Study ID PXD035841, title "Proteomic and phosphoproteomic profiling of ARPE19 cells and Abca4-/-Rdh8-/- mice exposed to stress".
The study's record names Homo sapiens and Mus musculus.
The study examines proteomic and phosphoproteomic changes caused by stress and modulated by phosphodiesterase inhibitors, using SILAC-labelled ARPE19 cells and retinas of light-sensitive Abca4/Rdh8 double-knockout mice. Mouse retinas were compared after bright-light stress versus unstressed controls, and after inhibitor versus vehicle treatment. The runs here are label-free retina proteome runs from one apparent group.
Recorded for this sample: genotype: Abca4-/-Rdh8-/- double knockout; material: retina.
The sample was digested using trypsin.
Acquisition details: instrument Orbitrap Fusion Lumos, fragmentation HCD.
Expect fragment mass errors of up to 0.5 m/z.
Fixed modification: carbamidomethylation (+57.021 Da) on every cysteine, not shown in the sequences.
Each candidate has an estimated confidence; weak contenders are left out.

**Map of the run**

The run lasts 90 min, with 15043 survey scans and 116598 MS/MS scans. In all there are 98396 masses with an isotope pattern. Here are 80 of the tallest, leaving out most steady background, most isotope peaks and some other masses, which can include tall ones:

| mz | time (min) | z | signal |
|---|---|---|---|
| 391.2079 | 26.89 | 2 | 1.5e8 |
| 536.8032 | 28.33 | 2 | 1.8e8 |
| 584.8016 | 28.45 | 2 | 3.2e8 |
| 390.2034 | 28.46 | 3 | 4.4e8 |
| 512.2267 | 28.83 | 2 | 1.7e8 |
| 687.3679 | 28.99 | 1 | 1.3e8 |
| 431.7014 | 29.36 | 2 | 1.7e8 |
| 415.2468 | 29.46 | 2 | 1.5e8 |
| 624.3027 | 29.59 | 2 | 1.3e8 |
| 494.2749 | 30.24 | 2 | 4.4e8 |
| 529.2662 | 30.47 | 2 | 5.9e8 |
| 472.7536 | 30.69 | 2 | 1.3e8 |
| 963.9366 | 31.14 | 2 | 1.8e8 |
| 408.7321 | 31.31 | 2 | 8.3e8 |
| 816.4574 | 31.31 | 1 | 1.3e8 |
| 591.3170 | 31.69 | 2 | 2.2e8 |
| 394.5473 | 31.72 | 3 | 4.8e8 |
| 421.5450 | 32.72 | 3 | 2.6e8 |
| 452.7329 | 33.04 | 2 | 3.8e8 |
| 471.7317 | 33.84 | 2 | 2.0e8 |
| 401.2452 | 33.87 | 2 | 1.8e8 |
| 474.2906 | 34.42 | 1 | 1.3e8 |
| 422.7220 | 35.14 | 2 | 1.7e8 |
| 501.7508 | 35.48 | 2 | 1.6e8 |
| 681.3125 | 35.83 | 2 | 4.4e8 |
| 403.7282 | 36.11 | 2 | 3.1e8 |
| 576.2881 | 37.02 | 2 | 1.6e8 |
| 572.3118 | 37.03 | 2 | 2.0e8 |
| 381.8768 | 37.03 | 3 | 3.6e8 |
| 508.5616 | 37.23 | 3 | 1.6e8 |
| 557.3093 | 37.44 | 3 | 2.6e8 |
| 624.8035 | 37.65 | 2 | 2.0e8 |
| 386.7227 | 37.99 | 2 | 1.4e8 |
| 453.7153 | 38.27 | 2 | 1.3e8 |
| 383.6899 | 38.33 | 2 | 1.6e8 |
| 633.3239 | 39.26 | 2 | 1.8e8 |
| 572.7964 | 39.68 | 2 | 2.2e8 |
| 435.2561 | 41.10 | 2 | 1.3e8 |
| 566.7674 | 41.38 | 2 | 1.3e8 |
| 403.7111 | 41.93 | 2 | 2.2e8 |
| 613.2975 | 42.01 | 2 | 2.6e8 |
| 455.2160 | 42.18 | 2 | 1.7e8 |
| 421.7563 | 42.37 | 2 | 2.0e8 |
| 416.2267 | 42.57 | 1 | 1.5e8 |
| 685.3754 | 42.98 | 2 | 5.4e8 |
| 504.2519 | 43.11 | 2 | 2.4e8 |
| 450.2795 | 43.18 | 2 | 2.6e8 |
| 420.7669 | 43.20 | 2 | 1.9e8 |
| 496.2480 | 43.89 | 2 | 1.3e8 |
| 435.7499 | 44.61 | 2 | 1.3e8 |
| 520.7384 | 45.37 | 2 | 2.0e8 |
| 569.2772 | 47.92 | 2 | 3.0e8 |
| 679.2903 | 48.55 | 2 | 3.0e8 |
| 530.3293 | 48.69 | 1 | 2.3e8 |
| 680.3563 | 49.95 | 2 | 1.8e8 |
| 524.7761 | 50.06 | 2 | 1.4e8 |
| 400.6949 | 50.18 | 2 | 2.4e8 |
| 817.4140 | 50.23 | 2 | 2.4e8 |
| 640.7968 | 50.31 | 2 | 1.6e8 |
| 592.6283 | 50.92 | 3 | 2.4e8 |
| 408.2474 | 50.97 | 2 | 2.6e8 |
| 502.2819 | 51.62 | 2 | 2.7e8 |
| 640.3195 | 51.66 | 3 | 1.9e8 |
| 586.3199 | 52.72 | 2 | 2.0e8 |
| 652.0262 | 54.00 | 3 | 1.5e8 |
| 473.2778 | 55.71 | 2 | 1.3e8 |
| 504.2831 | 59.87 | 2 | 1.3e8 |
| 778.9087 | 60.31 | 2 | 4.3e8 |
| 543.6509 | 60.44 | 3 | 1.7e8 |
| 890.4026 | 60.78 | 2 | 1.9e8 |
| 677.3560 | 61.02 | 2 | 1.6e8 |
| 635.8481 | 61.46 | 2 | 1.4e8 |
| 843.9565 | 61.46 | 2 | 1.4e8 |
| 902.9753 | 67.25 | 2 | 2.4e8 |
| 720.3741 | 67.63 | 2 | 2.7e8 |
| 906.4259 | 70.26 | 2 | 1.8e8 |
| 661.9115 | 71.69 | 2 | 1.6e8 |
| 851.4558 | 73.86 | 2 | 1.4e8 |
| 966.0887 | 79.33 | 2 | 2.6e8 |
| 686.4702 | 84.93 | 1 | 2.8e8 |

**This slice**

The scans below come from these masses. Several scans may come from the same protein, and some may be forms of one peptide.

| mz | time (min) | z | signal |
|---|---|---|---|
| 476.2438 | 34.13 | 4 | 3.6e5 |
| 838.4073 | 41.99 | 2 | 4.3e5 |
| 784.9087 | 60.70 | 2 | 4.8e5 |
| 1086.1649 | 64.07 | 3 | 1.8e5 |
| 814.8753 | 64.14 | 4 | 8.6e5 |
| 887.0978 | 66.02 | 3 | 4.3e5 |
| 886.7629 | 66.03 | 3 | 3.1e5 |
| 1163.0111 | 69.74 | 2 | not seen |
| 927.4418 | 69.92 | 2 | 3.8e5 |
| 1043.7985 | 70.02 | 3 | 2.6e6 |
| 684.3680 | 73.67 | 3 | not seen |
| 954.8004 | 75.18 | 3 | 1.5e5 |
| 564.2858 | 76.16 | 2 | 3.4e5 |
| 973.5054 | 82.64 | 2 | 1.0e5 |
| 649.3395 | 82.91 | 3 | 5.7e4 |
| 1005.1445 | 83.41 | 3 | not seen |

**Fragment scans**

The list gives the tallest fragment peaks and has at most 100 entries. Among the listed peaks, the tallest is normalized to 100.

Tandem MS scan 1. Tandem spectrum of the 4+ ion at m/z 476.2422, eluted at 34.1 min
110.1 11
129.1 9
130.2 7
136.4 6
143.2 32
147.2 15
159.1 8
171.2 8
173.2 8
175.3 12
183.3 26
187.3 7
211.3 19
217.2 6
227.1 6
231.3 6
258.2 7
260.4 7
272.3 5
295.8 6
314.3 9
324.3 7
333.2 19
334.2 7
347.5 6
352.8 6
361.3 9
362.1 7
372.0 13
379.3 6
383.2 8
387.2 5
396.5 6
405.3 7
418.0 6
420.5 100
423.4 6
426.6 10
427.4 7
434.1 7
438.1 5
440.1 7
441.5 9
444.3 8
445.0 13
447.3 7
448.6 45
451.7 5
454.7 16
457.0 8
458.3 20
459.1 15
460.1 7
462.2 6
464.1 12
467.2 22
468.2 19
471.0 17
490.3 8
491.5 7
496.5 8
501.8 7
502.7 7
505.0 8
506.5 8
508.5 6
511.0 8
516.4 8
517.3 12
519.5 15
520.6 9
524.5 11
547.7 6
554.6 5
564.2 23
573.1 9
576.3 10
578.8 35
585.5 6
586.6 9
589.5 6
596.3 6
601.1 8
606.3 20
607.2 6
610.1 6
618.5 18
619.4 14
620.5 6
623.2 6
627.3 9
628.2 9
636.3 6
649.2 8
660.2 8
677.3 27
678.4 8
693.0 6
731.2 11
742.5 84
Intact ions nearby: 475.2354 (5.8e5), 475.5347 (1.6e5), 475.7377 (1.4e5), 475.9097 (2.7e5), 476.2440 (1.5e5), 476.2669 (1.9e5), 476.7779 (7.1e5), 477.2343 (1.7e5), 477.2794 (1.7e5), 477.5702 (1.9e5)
Ranking: no peptide assigned

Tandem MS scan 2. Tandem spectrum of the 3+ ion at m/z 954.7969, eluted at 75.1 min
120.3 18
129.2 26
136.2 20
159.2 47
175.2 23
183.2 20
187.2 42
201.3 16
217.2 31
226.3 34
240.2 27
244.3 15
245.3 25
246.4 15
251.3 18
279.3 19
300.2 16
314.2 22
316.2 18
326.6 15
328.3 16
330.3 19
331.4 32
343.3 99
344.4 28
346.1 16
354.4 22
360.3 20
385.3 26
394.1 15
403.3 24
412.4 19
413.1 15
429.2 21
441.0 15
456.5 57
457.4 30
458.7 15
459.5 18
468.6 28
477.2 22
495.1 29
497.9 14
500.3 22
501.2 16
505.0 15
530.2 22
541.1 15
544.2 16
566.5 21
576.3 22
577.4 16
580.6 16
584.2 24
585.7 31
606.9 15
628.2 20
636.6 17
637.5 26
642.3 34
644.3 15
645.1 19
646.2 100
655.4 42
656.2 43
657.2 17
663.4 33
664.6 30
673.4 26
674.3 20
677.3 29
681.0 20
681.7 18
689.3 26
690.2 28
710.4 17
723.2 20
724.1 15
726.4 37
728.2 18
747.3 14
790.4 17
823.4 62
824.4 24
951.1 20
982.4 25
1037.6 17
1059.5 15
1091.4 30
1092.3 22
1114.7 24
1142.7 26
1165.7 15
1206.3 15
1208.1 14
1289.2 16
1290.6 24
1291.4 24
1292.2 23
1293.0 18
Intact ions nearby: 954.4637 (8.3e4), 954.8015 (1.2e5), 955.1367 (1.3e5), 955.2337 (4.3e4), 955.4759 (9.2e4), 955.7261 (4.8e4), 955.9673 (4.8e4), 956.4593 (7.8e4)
Ranking:
#1 SVTDYDFAPFLNN[Deamidated]SPQQNPAAQIPAR (20%)
#2 SVTDYDFAPFLN[Deamidated]NSPQQNPAAQIPAR (20%)
#3 SVTDYDFAPFLNNSPQQN[Deamidated]PAAQLPAR (20%)
#4 SVTDYDFAPFLNNSPQQN[Deamidated]PAAQIPAR (10%)
#5 other (30%)
Source protein: Unconventional myosin-VI (Myo6, Q64331), if the peptide is right
Fragment assignments, taking the likeliest candidate: imm(F) 120.3, imm(Y) 136.2, a2 159.2, y1 175.2, b2 187.2, y3 343.3, b4-18 385.3, b4 403.3, y4 456.5, y5 584.2, y6-18 637.5, y12^2+ 646.2, y6 655.4, b6-18 663.4, y7 726.4, y8 823.4, y8 13C 824.4, y20^2+ 1091.4, y12 1290.6

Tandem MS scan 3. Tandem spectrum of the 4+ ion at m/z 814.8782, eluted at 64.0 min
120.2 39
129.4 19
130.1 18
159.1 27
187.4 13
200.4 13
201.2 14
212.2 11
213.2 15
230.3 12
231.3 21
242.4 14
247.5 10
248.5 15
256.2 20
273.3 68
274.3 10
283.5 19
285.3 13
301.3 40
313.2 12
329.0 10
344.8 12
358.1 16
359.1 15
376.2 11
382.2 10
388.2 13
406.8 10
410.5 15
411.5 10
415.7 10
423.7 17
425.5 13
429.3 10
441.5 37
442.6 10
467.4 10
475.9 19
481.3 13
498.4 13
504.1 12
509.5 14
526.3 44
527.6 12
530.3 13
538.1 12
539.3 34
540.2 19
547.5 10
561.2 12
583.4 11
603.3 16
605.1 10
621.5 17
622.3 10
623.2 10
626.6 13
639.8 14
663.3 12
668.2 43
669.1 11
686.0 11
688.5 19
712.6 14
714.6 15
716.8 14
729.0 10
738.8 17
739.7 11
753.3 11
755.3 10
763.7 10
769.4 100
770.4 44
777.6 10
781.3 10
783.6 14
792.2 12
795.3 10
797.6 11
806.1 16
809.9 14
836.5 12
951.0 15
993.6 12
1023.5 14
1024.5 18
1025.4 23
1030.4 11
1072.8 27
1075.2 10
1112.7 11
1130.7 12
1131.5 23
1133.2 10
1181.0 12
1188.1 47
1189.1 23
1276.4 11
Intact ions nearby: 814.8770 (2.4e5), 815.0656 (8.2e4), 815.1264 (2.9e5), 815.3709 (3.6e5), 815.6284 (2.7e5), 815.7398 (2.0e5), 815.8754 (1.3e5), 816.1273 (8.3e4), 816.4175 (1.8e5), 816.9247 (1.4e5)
Ranking:
#1 KIANVPNTEEDEHFCDFVDNLTEYQTK (99%)
Source protein: Rod cGMP-specific 3',5'-cyclic phosphodiesterase subunit alpha (Pde6a, P27664)
Fragment assignments: imm(F) 120.2, y1-17 130.1, a3 285.3, b3 313.2, y3 376.2, b5 526.3, y4 539.3, y5 668.2, y5 13C 669.1, y6 769.4, y6 13C 770.4, y16^2+ 1023.5, b20^2+ 1188.1

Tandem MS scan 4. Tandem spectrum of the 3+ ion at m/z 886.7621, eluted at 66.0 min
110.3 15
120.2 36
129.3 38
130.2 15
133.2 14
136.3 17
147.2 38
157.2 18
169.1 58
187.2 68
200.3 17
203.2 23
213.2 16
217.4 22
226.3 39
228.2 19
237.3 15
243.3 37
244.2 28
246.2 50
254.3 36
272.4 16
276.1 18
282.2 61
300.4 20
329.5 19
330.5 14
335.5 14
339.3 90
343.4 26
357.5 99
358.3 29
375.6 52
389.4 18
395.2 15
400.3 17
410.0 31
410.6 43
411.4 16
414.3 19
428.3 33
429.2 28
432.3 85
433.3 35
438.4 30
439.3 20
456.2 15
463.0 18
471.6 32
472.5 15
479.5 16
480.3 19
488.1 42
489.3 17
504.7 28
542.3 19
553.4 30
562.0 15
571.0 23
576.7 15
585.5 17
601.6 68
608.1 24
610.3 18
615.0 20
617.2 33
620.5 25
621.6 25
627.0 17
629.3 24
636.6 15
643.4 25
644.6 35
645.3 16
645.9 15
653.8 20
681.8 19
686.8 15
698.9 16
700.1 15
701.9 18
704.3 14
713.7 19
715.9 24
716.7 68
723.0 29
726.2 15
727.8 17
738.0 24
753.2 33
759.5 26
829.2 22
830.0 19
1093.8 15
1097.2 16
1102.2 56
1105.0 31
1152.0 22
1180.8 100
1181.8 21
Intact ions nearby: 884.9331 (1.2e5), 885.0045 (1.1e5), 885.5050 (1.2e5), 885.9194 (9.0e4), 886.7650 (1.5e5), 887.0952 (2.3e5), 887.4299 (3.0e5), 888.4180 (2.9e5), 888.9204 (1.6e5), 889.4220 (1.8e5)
Ranking:
#1 EGLGVNEVHYVDNQDCIDLIEVK (99%)
Source protein: Unconventional myosin-VI (Myo6, Q64331)
Fragment assignments: imm(H) 110.3, y1-18 129.3, imm(Y) 136.3, y1 147.2, b2 187.2, y2 246.2, a3 272.4, b3 300.4, b4-18 339.3, b4 357.5, b4 13C 358.3, y3 375.6, b5 456.2, y5 601.6, y10^2+ 617.2, y6 716.7, y18^2+ 1102.2, y9 1105.0, y19^2+ 1152.0

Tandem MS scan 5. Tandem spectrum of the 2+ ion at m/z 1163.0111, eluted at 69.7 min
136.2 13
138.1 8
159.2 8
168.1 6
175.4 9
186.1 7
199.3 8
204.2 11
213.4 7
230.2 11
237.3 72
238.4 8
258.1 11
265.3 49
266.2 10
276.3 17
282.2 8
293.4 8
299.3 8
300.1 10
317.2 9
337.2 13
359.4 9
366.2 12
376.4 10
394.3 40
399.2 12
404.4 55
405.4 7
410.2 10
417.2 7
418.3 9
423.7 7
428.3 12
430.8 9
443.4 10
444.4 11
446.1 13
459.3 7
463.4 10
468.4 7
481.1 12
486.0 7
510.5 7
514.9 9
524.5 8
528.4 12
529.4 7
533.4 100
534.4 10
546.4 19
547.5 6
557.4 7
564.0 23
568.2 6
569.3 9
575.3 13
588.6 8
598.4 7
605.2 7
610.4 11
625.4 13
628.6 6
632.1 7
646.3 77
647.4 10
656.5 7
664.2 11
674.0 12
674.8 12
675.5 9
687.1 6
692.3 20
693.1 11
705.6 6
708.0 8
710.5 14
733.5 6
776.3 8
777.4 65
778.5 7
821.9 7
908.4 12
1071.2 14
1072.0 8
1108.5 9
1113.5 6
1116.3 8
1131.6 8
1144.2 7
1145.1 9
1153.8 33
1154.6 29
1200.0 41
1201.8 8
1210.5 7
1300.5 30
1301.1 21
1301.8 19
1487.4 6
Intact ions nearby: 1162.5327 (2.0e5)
Ranking:
#1 TYESTQEWTQYMMLEQTR (99%)
Source protein: Rod cGMP-specific 3',5'-cyclic phosphodiesterase subunit alpha (Pde6a, P27664)
Fragment assignments: imm(Y) 136.2, imm(W) 159.2, y1 175.4, a2 237.3, b2 265.3, y2 276.3, a3 366.2, b3-18 376.4, b3 394.3, y3 404.4, y3 13C 405.4, b4-18 463.4, y4 533.4, y4 13C 534.4, y5-18 628.6, y5 646.3, y5 13C 647.4, b6-18 692.3, b6-18 13C 693.1, b6 710.5, y6 777.4, y6 13C 778.5, y7 908.4, b9-18 1108.5, p-18^2+ 1153.8, y9 1200.0

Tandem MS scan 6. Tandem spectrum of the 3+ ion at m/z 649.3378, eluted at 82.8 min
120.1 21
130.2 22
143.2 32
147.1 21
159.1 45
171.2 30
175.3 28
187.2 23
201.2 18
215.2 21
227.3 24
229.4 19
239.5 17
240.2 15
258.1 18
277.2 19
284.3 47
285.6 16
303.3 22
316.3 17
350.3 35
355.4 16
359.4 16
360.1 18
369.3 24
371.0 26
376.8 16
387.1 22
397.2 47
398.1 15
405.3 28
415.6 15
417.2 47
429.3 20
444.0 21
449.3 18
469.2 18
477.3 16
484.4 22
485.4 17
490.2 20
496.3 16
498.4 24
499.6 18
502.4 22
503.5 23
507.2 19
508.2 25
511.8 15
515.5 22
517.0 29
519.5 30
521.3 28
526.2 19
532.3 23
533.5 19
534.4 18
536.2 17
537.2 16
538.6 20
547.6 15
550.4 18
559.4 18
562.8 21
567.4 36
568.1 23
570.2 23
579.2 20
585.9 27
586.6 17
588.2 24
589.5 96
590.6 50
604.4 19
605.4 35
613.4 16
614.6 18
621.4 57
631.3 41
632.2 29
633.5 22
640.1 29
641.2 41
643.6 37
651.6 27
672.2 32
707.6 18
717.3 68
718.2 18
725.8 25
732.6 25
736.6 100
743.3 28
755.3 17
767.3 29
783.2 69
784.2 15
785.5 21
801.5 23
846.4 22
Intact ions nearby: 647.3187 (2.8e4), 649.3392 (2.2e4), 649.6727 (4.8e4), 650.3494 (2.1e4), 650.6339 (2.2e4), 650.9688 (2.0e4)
Ranking:
#1 VALLVAAEFWEQGDLER (99%)
Source protein: Rod cGMP-specific 3',5'-cyclic phosphodiesterase subunit alpha (Pde6a, P27664) (or a close relative)
Fragment assignments: imm(F) 120.1, a2 143.2, imm(W) 159.1, b2 171.2, y1 175.3, b3 or b6^2+ 284.3, b4 397.2, b4 13C 398.1, y3 417.2, b5 496.3, y4 532.3, b6 567.4, y5 589.5, y5 13C 590.6, p-18^3+ 643.6, y6 717.3, y6 13C 718.2, y12^2+ 725.8, y7 846.4

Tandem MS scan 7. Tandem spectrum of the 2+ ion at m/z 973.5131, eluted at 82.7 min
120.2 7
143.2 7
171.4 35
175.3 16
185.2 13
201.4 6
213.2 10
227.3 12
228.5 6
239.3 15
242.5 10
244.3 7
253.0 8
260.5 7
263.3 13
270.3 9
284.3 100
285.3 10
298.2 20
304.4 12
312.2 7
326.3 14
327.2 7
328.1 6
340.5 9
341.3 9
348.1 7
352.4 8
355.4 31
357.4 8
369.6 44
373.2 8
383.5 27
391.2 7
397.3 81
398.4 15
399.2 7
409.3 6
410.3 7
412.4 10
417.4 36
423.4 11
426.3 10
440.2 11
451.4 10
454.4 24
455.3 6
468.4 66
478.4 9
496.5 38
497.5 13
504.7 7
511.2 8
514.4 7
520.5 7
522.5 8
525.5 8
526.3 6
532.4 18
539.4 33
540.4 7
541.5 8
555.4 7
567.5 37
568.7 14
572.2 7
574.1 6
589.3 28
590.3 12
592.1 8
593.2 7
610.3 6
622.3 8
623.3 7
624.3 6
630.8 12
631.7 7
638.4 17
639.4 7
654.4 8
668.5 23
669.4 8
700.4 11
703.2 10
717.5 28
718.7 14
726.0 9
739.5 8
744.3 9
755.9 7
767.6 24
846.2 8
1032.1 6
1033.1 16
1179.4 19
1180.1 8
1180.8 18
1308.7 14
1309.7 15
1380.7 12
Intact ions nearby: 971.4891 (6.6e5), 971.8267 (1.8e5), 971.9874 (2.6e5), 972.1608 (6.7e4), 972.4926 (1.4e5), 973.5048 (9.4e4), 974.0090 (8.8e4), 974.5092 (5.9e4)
Same neutral mass as scan 6, at another charge and at about the same time. The peaks in common include that scan's b5, b6, y1, y3, y4, y5, y6 and y12^2+.
Ranking:
#1 VALLVAAEFWEQGDLER (90%)
Source protein: Rod cGMP-specific 3',5'-cyclic phosphodiesterase subunit alpha (Pde6a, P27664) (or a close relative)
Fragment assignments: imm(F) 120.2, a2 143.2, b2 171.4, y1 175.3, b3 284.3, y2 304.4, b4 397.3, b4 13C 398.4, y3 417.4, a5 468.4, b5-18 478.4, b5 496.5, b5 13C 497.5, y4-18 514.4, y4 532.4, a6 539.4, b6 567.5, y5 589.3, y5 13C 590.3, b7 638.4, b7 13C 639.4, y6-17 700.4, y6 717.5, y12^2+ 726.0, a8 739.5, b8 767.6, y9 1179.4, y10 1308.7

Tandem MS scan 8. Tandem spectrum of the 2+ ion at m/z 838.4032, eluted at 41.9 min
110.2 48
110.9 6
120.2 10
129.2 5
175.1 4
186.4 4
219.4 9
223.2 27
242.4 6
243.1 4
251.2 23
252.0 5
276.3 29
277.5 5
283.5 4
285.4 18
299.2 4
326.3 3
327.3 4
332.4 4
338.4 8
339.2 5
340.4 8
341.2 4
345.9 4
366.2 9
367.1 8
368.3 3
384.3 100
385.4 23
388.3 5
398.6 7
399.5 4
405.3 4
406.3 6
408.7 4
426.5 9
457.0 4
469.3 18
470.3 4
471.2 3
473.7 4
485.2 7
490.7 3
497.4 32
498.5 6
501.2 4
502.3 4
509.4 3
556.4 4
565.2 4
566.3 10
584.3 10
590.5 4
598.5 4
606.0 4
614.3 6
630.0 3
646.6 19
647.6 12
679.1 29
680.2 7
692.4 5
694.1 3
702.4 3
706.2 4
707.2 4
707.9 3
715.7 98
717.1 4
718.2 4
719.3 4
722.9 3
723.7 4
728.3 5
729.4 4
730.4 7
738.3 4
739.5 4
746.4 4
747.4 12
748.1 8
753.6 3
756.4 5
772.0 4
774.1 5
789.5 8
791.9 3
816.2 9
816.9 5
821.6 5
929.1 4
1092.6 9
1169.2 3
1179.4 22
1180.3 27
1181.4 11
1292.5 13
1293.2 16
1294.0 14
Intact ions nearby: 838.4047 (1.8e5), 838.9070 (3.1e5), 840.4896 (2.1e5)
Ranking:
#1 VFHLSYLHNCETR (99%)
Source protein: Rod cGMP-specific 3',5'-cyclic phosphodiesterase subunit alpha (Pde6a, P27664)
Fragment assignments: imm(H) 110.2, imm(F) 120.2, y1 175.1, y2 276.3, b3-18 366.2, b3 384.3, b3 13C 385.4, y3 405.3, a4 469.3, b4 497.4, b4 13C 498.5, y4 565.2, b5-18 566.3, b5 584.3, y5 679.1, y5 13C 680.2, y11^2+ 715.7, b6 747.4, y6 816.2, y8 1092.6, y9 1179.4, y10 1292.5

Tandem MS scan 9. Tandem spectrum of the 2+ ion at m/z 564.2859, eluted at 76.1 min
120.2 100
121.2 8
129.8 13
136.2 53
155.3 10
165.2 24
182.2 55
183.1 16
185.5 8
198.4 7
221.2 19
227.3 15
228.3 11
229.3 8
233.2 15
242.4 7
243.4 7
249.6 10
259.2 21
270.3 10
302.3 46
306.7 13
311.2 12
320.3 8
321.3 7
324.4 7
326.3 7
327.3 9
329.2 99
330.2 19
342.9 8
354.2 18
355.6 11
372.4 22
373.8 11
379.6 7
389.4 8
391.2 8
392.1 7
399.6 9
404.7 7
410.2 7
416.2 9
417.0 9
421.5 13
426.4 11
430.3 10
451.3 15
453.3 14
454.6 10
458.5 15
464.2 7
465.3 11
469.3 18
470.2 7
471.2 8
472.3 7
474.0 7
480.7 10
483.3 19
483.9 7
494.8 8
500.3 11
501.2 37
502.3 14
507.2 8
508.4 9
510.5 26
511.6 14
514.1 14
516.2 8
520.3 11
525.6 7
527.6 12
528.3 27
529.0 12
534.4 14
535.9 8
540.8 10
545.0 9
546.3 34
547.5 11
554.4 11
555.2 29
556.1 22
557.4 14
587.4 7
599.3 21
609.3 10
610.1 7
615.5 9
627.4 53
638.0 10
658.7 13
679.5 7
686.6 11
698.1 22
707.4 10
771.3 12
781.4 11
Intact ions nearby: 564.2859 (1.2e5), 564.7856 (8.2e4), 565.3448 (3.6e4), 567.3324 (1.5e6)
Ranking:
#1 EEIVGVATFY (99%)
Source protein: Rod cGMP-specific 3',5'-cyclic phosphodiesterase subunit alpha (Pde6a, P27664) (or a close relative)
Fragment assignments: imm(F) 120.2, imm(Y) 136.2, y1 182.2, b2 259.2, y2-18 311.2, y2 329.2, b3-18 354.2, y3 430.3, b4-18 453.3, y4-18 483.3, y4 501.2, y4 13C 502.3, b5 528.3, b6 627.4

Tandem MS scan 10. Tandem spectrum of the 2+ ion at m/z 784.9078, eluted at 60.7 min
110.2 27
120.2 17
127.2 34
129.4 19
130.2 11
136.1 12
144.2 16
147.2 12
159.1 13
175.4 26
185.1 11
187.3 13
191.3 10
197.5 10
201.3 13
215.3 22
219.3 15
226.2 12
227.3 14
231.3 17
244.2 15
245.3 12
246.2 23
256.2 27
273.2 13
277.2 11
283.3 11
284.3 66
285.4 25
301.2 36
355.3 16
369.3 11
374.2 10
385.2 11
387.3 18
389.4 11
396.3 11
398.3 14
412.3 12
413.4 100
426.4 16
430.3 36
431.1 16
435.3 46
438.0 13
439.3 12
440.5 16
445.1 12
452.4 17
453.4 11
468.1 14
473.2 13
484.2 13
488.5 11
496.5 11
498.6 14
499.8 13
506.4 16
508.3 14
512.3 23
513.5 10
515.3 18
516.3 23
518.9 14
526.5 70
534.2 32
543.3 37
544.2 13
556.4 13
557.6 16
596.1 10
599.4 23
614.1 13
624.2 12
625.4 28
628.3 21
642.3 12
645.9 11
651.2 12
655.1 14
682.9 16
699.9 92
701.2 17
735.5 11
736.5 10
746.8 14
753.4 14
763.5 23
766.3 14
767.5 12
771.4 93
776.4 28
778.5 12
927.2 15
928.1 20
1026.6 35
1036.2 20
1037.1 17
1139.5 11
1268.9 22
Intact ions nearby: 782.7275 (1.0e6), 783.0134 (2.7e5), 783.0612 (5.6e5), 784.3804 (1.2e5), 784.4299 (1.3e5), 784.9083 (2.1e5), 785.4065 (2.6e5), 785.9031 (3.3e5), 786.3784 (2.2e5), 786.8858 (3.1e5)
Ranking:
#1 K[Carbamyl]EEIVGVATFYNR (90%)
Source protein: Rod cGMP-specific 3',5'-cyclic phosphodiesterase subunit alpha (Pde6a, P27664) (or a close relative)
Fragment assignments: imm(F) 120.2, imm(Y) 136.1, a1 144.2, a2 273.2, b2 301.2, b3-18 412.3, b3 430.3, y3 452.4, b4 543.3, b4 13C 544.2, y4 599.4, b5-17 625.4, b5 642.3, y6-18 753.4, y6 771.4, y9 1026.6, y10 1139.5, y11 1268.9

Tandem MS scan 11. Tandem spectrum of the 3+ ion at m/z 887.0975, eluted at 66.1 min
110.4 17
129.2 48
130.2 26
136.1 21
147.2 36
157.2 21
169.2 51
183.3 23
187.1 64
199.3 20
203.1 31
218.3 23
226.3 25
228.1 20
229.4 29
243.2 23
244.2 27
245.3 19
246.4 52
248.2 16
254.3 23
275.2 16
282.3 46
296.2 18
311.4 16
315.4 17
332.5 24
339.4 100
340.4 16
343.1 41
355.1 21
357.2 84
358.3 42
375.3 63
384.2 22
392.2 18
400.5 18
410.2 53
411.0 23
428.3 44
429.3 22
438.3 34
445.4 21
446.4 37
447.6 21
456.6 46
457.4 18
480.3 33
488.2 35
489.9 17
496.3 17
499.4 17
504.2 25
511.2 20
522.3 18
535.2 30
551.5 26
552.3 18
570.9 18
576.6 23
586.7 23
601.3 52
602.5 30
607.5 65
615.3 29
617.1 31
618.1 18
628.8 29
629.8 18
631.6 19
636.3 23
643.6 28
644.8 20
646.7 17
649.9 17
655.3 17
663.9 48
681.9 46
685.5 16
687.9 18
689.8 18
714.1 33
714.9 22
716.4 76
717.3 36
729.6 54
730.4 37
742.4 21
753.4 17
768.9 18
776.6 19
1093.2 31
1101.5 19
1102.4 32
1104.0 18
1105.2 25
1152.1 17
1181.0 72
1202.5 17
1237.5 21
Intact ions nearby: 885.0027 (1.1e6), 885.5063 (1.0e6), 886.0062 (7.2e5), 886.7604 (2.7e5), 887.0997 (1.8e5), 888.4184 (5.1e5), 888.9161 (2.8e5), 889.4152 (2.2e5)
Ranking:
#1 EGLGVNEVHYVDNQDCIDLIEVK picked at isotope +1 (60%)
#2 EGLGVNEVHYVDN[Deamidated]QDCIDLIEVK (10%)
#3 EGLGVN[Deamidated]EVHYVDNQDCIDLIEVK (10%)
#4 EGLGVNEVHYVDNQ[Deamidated]DCIDLIEVK (5%)
#5 other (15%)
Source protein: Unconventional myosin-VI (Myo6, Q64331)
Fragment assignments, taking the likeliest candidate: imm(Y) 136.1, y1 147.2, b2 187.1, y2-18 228.1, b4 357.2, y3 375.3, y4 488.2, y5 601.3, y10^2+ 617.1, b13^2+ 714.1, y6 716.4, y6 13C 717.3, y18^2+ 1102.4

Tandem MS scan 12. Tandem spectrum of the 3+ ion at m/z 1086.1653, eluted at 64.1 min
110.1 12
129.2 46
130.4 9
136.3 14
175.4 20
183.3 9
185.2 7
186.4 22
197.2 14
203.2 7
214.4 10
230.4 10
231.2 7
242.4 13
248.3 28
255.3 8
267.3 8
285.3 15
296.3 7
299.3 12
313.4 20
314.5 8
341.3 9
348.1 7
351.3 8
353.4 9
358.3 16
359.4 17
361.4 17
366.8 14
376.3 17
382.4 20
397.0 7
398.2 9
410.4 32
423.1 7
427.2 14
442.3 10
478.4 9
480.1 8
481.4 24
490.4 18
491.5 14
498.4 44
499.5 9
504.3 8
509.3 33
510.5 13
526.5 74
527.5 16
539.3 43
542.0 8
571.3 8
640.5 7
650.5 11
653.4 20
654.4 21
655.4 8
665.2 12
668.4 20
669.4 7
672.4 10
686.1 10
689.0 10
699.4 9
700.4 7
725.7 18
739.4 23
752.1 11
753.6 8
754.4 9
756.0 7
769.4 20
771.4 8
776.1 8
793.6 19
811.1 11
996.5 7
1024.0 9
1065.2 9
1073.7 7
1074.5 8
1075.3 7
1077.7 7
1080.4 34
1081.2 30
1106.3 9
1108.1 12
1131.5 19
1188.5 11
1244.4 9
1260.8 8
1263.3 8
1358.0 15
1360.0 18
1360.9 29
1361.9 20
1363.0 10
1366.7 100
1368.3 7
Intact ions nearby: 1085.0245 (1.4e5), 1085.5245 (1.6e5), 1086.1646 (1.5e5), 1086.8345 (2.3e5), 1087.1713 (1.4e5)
Same neutral mass as scan 3, at another charge and at about the same time. Recurring here: scan 3's b3, b5, b20^2+, y3, y4, y5 and y6.
Ranking:
#1 KIANVPNTEEDEHFCDFVDNLTEYQTK (99%)
Source protein: Rod cGMP-specific 3',5'-cyclic phosphodiesterase subunit alpha (Pde6a, P27664)
Fragment assignments: imm(H) 110.1, y1-18 129.2, imm(Y) 136.3, b4^2+ or a2 214.4, b2 242.4, y2 248.3, a3 285.3, b3-17 296.3, b3 313.4, y3-18 358.3, y3 376.3, b4-17 410.4, b4 427.2, b5-17 509.3, b5-17 13C 510.5, b5 526.5, b5 13C 527.5, y4 539.3, y5-18 650.5, y5 668.4, y5 13C 669.4, b13^2+ 739.4, y6 769.4, y8 996.5, b18^2+ 1073.7, p-18^3+ 1080.4, b19^2+ 1131.5, b20^2+ 1188.5, y20^2+ 1260.8, b23^2+ 1360.0

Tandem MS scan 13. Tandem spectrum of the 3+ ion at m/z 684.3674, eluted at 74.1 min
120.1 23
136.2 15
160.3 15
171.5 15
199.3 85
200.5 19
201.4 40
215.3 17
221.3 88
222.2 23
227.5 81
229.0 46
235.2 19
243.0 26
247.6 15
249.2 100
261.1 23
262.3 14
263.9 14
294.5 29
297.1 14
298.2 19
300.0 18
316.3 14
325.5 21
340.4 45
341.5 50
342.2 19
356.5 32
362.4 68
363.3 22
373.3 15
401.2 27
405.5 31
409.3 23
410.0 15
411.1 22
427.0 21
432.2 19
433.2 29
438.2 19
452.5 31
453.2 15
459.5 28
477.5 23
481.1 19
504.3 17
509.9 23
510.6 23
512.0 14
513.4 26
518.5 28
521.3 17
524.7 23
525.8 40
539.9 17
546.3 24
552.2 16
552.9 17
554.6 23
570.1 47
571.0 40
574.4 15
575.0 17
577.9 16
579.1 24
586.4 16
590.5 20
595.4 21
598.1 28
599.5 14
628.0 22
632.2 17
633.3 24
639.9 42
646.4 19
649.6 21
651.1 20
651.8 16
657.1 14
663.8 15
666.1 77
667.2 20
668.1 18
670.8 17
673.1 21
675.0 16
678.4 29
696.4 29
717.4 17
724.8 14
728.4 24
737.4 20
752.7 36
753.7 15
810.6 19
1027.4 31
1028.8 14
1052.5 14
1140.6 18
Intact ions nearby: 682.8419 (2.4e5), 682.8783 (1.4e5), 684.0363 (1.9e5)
Ranking:
#1 TFLALINQVFPAEEDSKK picked at isotope +1 (90%)
Source protein: Unconventional myosin-VI (Myo6, Q64331)
Fragment assignments: imm(F) 120.1, a2 221.3, b2 249.2, y3 or b3 362.4, b4 433.2, y8^2+ 452.5, y4 477.5, y9^2+ 525.8, b5 546.3, b10^2+ 574.4, p-18^3+ 678.4, y12^2+ 696.4, y6-18 717.4, y13^2+ 752.7

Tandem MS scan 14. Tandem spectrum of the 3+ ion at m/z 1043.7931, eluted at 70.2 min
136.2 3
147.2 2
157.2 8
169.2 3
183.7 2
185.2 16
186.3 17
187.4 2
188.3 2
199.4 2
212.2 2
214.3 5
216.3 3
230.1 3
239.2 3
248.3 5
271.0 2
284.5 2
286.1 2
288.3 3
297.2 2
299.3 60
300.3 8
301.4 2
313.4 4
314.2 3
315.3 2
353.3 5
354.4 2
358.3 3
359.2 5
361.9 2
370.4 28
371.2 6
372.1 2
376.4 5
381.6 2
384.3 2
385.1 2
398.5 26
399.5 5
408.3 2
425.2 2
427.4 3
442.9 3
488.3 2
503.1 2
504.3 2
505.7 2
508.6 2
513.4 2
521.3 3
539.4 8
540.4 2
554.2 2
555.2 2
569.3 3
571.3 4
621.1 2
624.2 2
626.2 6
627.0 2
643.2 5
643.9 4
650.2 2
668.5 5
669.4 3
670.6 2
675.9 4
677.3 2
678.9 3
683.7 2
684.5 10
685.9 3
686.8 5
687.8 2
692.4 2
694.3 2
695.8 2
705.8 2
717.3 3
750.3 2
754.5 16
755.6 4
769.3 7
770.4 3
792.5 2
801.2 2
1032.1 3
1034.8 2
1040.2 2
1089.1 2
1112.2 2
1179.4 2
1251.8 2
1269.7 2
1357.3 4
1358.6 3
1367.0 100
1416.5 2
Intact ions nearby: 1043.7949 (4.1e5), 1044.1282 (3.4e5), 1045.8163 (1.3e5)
Relative to scan 12, the neutral mass is about 127.12 Da lighter. Shared peaks include scan 12's y2, y3, y4 and y5.
Ranking:
#1 IANVPNTEEDEHFCDFVDN[Deamidated]LTEYQTK (75%)
#2 IANVPN[Deamidated]TEEDEHFCDFVDNLTEYQTK (5%)
#3 other (20%)
Localization is not certain.
Source protein: Rod cGMP-specific 3',5'-cyclic phosphodiesterase subunit alpha (Pde6a, P27664), if the peptide is right
Fragment assignments, taking the likeliest candidate: imm(Y) 136.2, a2 157.2, b2 185.2, y2 248.3, b3 299.3, a4 370.4, y3 376.4, b4 398.5, b4 13C 399.5, y4 539.4, y4 13C 540.4, y5 668.5, y5 13C 669.4, y22^2+ 1367.0, y23^2+ 1416.5

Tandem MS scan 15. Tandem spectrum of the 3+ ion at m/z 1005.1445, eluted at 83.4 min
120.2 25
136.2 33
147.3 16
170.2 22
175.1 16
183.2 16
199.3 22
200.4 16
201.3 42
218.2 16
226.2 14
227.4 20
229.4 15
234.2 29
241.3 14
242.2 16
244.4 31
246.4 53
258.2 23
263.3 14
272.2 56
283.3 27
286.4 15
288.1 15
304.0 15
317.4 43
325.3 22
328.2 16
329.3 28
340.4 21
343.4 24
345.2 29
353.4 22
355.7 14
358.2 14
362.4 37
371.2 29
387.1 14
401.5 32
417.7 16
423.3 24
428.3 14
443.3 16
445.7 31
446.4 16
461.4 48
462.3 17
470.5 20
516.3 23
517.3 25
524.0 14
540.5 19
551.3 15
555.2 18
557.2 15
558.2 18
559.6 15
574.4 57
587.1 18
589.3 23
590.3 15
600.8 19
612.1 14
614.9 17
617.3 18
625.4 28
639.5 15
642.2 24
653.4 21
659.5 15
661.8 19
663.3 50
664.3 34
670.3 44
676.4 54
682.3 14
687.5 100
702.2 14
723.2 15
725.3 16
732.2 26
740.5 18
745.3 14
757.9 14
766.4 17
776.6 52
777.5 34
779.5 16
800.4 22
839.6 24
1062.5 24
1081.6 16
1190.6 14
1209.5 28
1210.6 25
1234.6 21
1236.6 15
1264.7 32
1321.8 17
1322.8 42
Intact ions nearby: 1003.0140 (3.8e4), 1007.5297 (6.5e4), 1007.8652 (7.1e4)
Ranking:
#1 EAAVDFSNYHDVN[Deamidated]SVEESEIIFDLLR picked at isotope +1 (60%)
#2 EAAVDFSN[Deamidated]YHDVNSVEESEIIFDLLR picked at isotope +1 (30%)
Source protein: Rod cGMP-specific 3',5'-cyclic phosphodiesterase subunit alpha (Pde6a, P27664)
Fragment assignments, taking the likeliest candidate: imm(F) 120.2, imm(Y) 136.2, y1 175.1, b2-18 183.2, b2 or y3^2+ 201.3, b3 272.2, y2 288.1, b6^2+ 317.4, b4 371.2, y3 401.5, y7^2+ 445.7, y4 516.3, b11^2+ 625.4, y5 663.3, y12^2+ or b13^2+ 732.2, y6 776.6, y6 13C 777.5, b19^2+ 1062.5, y20^2+ 1190.6, y10 1234.6, y22^2+ 1321.8

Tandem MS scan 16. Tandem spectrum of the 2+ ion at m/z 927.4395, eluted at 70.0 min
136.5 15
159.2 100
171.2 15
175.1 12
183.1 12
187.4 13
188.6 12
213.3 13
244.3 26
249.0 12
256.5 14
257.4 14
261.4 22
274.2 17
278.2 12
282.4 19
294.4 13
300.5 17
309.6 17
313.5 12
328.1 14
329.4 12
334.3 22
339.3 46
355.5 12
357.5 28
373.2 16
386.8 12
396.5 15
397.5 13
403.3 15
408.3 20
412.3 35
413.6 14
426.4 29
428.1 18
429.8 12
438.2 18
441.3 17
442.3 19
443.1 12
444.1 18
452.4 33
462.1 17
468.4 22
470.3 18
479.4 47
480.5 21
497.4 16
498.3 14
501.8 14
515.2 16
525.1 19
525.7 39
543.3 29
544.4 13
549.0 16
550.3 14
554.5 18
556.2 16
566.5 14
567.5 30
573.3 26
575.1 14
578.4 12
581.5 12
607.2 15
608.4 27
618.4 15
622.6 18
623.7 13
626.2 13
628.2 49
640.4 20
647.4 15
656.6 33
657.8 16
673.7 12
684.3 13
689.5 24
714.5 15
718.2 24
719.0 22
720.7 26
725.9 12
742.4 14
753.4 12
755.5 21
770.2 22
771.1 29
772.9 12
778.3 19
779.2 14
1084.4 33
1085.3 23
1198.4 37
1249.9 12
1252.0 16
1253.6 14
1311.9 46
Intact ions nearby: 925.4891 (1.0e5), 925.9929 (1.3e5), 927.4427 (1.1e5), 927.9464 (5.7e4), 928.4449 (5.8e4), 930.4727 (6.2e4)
Ranking:
#1 LGWSVLNPDTYESMNK (99%)
Source protein: Rod cGMP-specific 3',5'-cyclic phosphodiesterase subunit alpha (Pde6a, P27664)
Fragment assignments: imm(W) 159.2, b2 171.2, y2-17 244.3, y2 261.4, a3 329.4, b3-18 339.3, b3 357.5, b4-18 426.4, y4 479.4, y4 13C 480.5, b5 543.3, b5 13C 544.4, y5 608.4, b6 656.6, b6 13C 657.8, y9 1084.4, y9 13C 1085.3, y10 1198.4, y11 1311.9

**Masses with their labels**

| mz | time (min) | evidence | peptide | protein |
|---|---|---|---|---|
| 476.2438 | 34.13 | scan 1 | not assigned | - |
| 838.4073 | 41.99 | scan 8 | VFHLSYLHNCETR | Pde6a |
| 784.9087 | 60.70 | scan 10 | K[Carbamyl]EEIVGVATFYNR | Pde6a (or a close relative) |
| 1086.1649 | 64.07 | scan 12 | KIANVPNTEEDEHFCDFVDNLTEYQTK | Pde6a |
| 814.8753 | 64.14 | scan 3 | KIANVPNTEEDEHFCDFVDNLTEYQTK | Pde6a |
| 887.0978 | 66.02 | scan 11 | EGLGVNEVHYVDNQDCIDLIEVK picked at isotope +1 (modification uncertain) | Myo6 |
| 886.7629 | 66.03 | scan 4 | EGLGVNEVHYVDNQDCIDLIEVK | Myo6 |
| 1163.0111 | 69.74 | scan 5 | TYESTQEWTQYMMLEQTR | Pde6a |
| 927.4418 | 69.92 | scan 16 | LGWSVLNPDTYESMNK | Pde6a |
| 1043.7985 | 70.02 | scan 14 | IANVPNTEEDEHFCDFVDN[Deamidated]LTEYQTK (uncertain) | Pde6a, if the peptide is right |
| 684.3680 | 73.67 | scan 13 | TFLALINQVFPAEEDSKK picked at isotope +1 | Myo6 |
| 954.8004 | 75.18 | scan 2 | SVTDYDFAPFLNN[Deamidated]SPQQNPAAQIPAR (only a guess) | Myo6, if the peptide is right |
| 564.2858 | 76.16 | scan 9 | EEIVGVATFY | Pde6a (or a close relative) |
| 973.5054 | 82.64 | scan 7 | VALLVAAEFWEQGDLER | Pde6a (or a close relative) |
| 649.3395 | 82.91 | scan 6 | VALLVAAEFWEQGDLER | Pde6a (or a close relative) |
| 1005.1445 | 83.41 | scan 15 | EAAVDFSNYHDVN[Deamidated]SVEESEIIFDLLR picked at isotope +1 (uncertain) | Pde6a |

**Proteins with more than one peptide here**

- Scans 3, 5, 6, 7, 8, 9, 10, 12, 15 and 16: 8 peptides of Rod cGMP-specific 3',5'-cyclic phosphodiesterase subunit alpha (Pde6a, P27664). These scans cover residues 41-66, 149-175, 224-236, 394-406, 427-442, 690-707 and 734-750 of its 859 residues. 3 of the peptides could also come from a close relative. Scan 14 may belong here too.
- Scans 4, 11 and 13: 2 peptides of Unconventional myosin-VI (Myo6, Q64331). These scans cover residues 40-57 and 499-521 of its 1262 residues. Scan 2 may belong here too.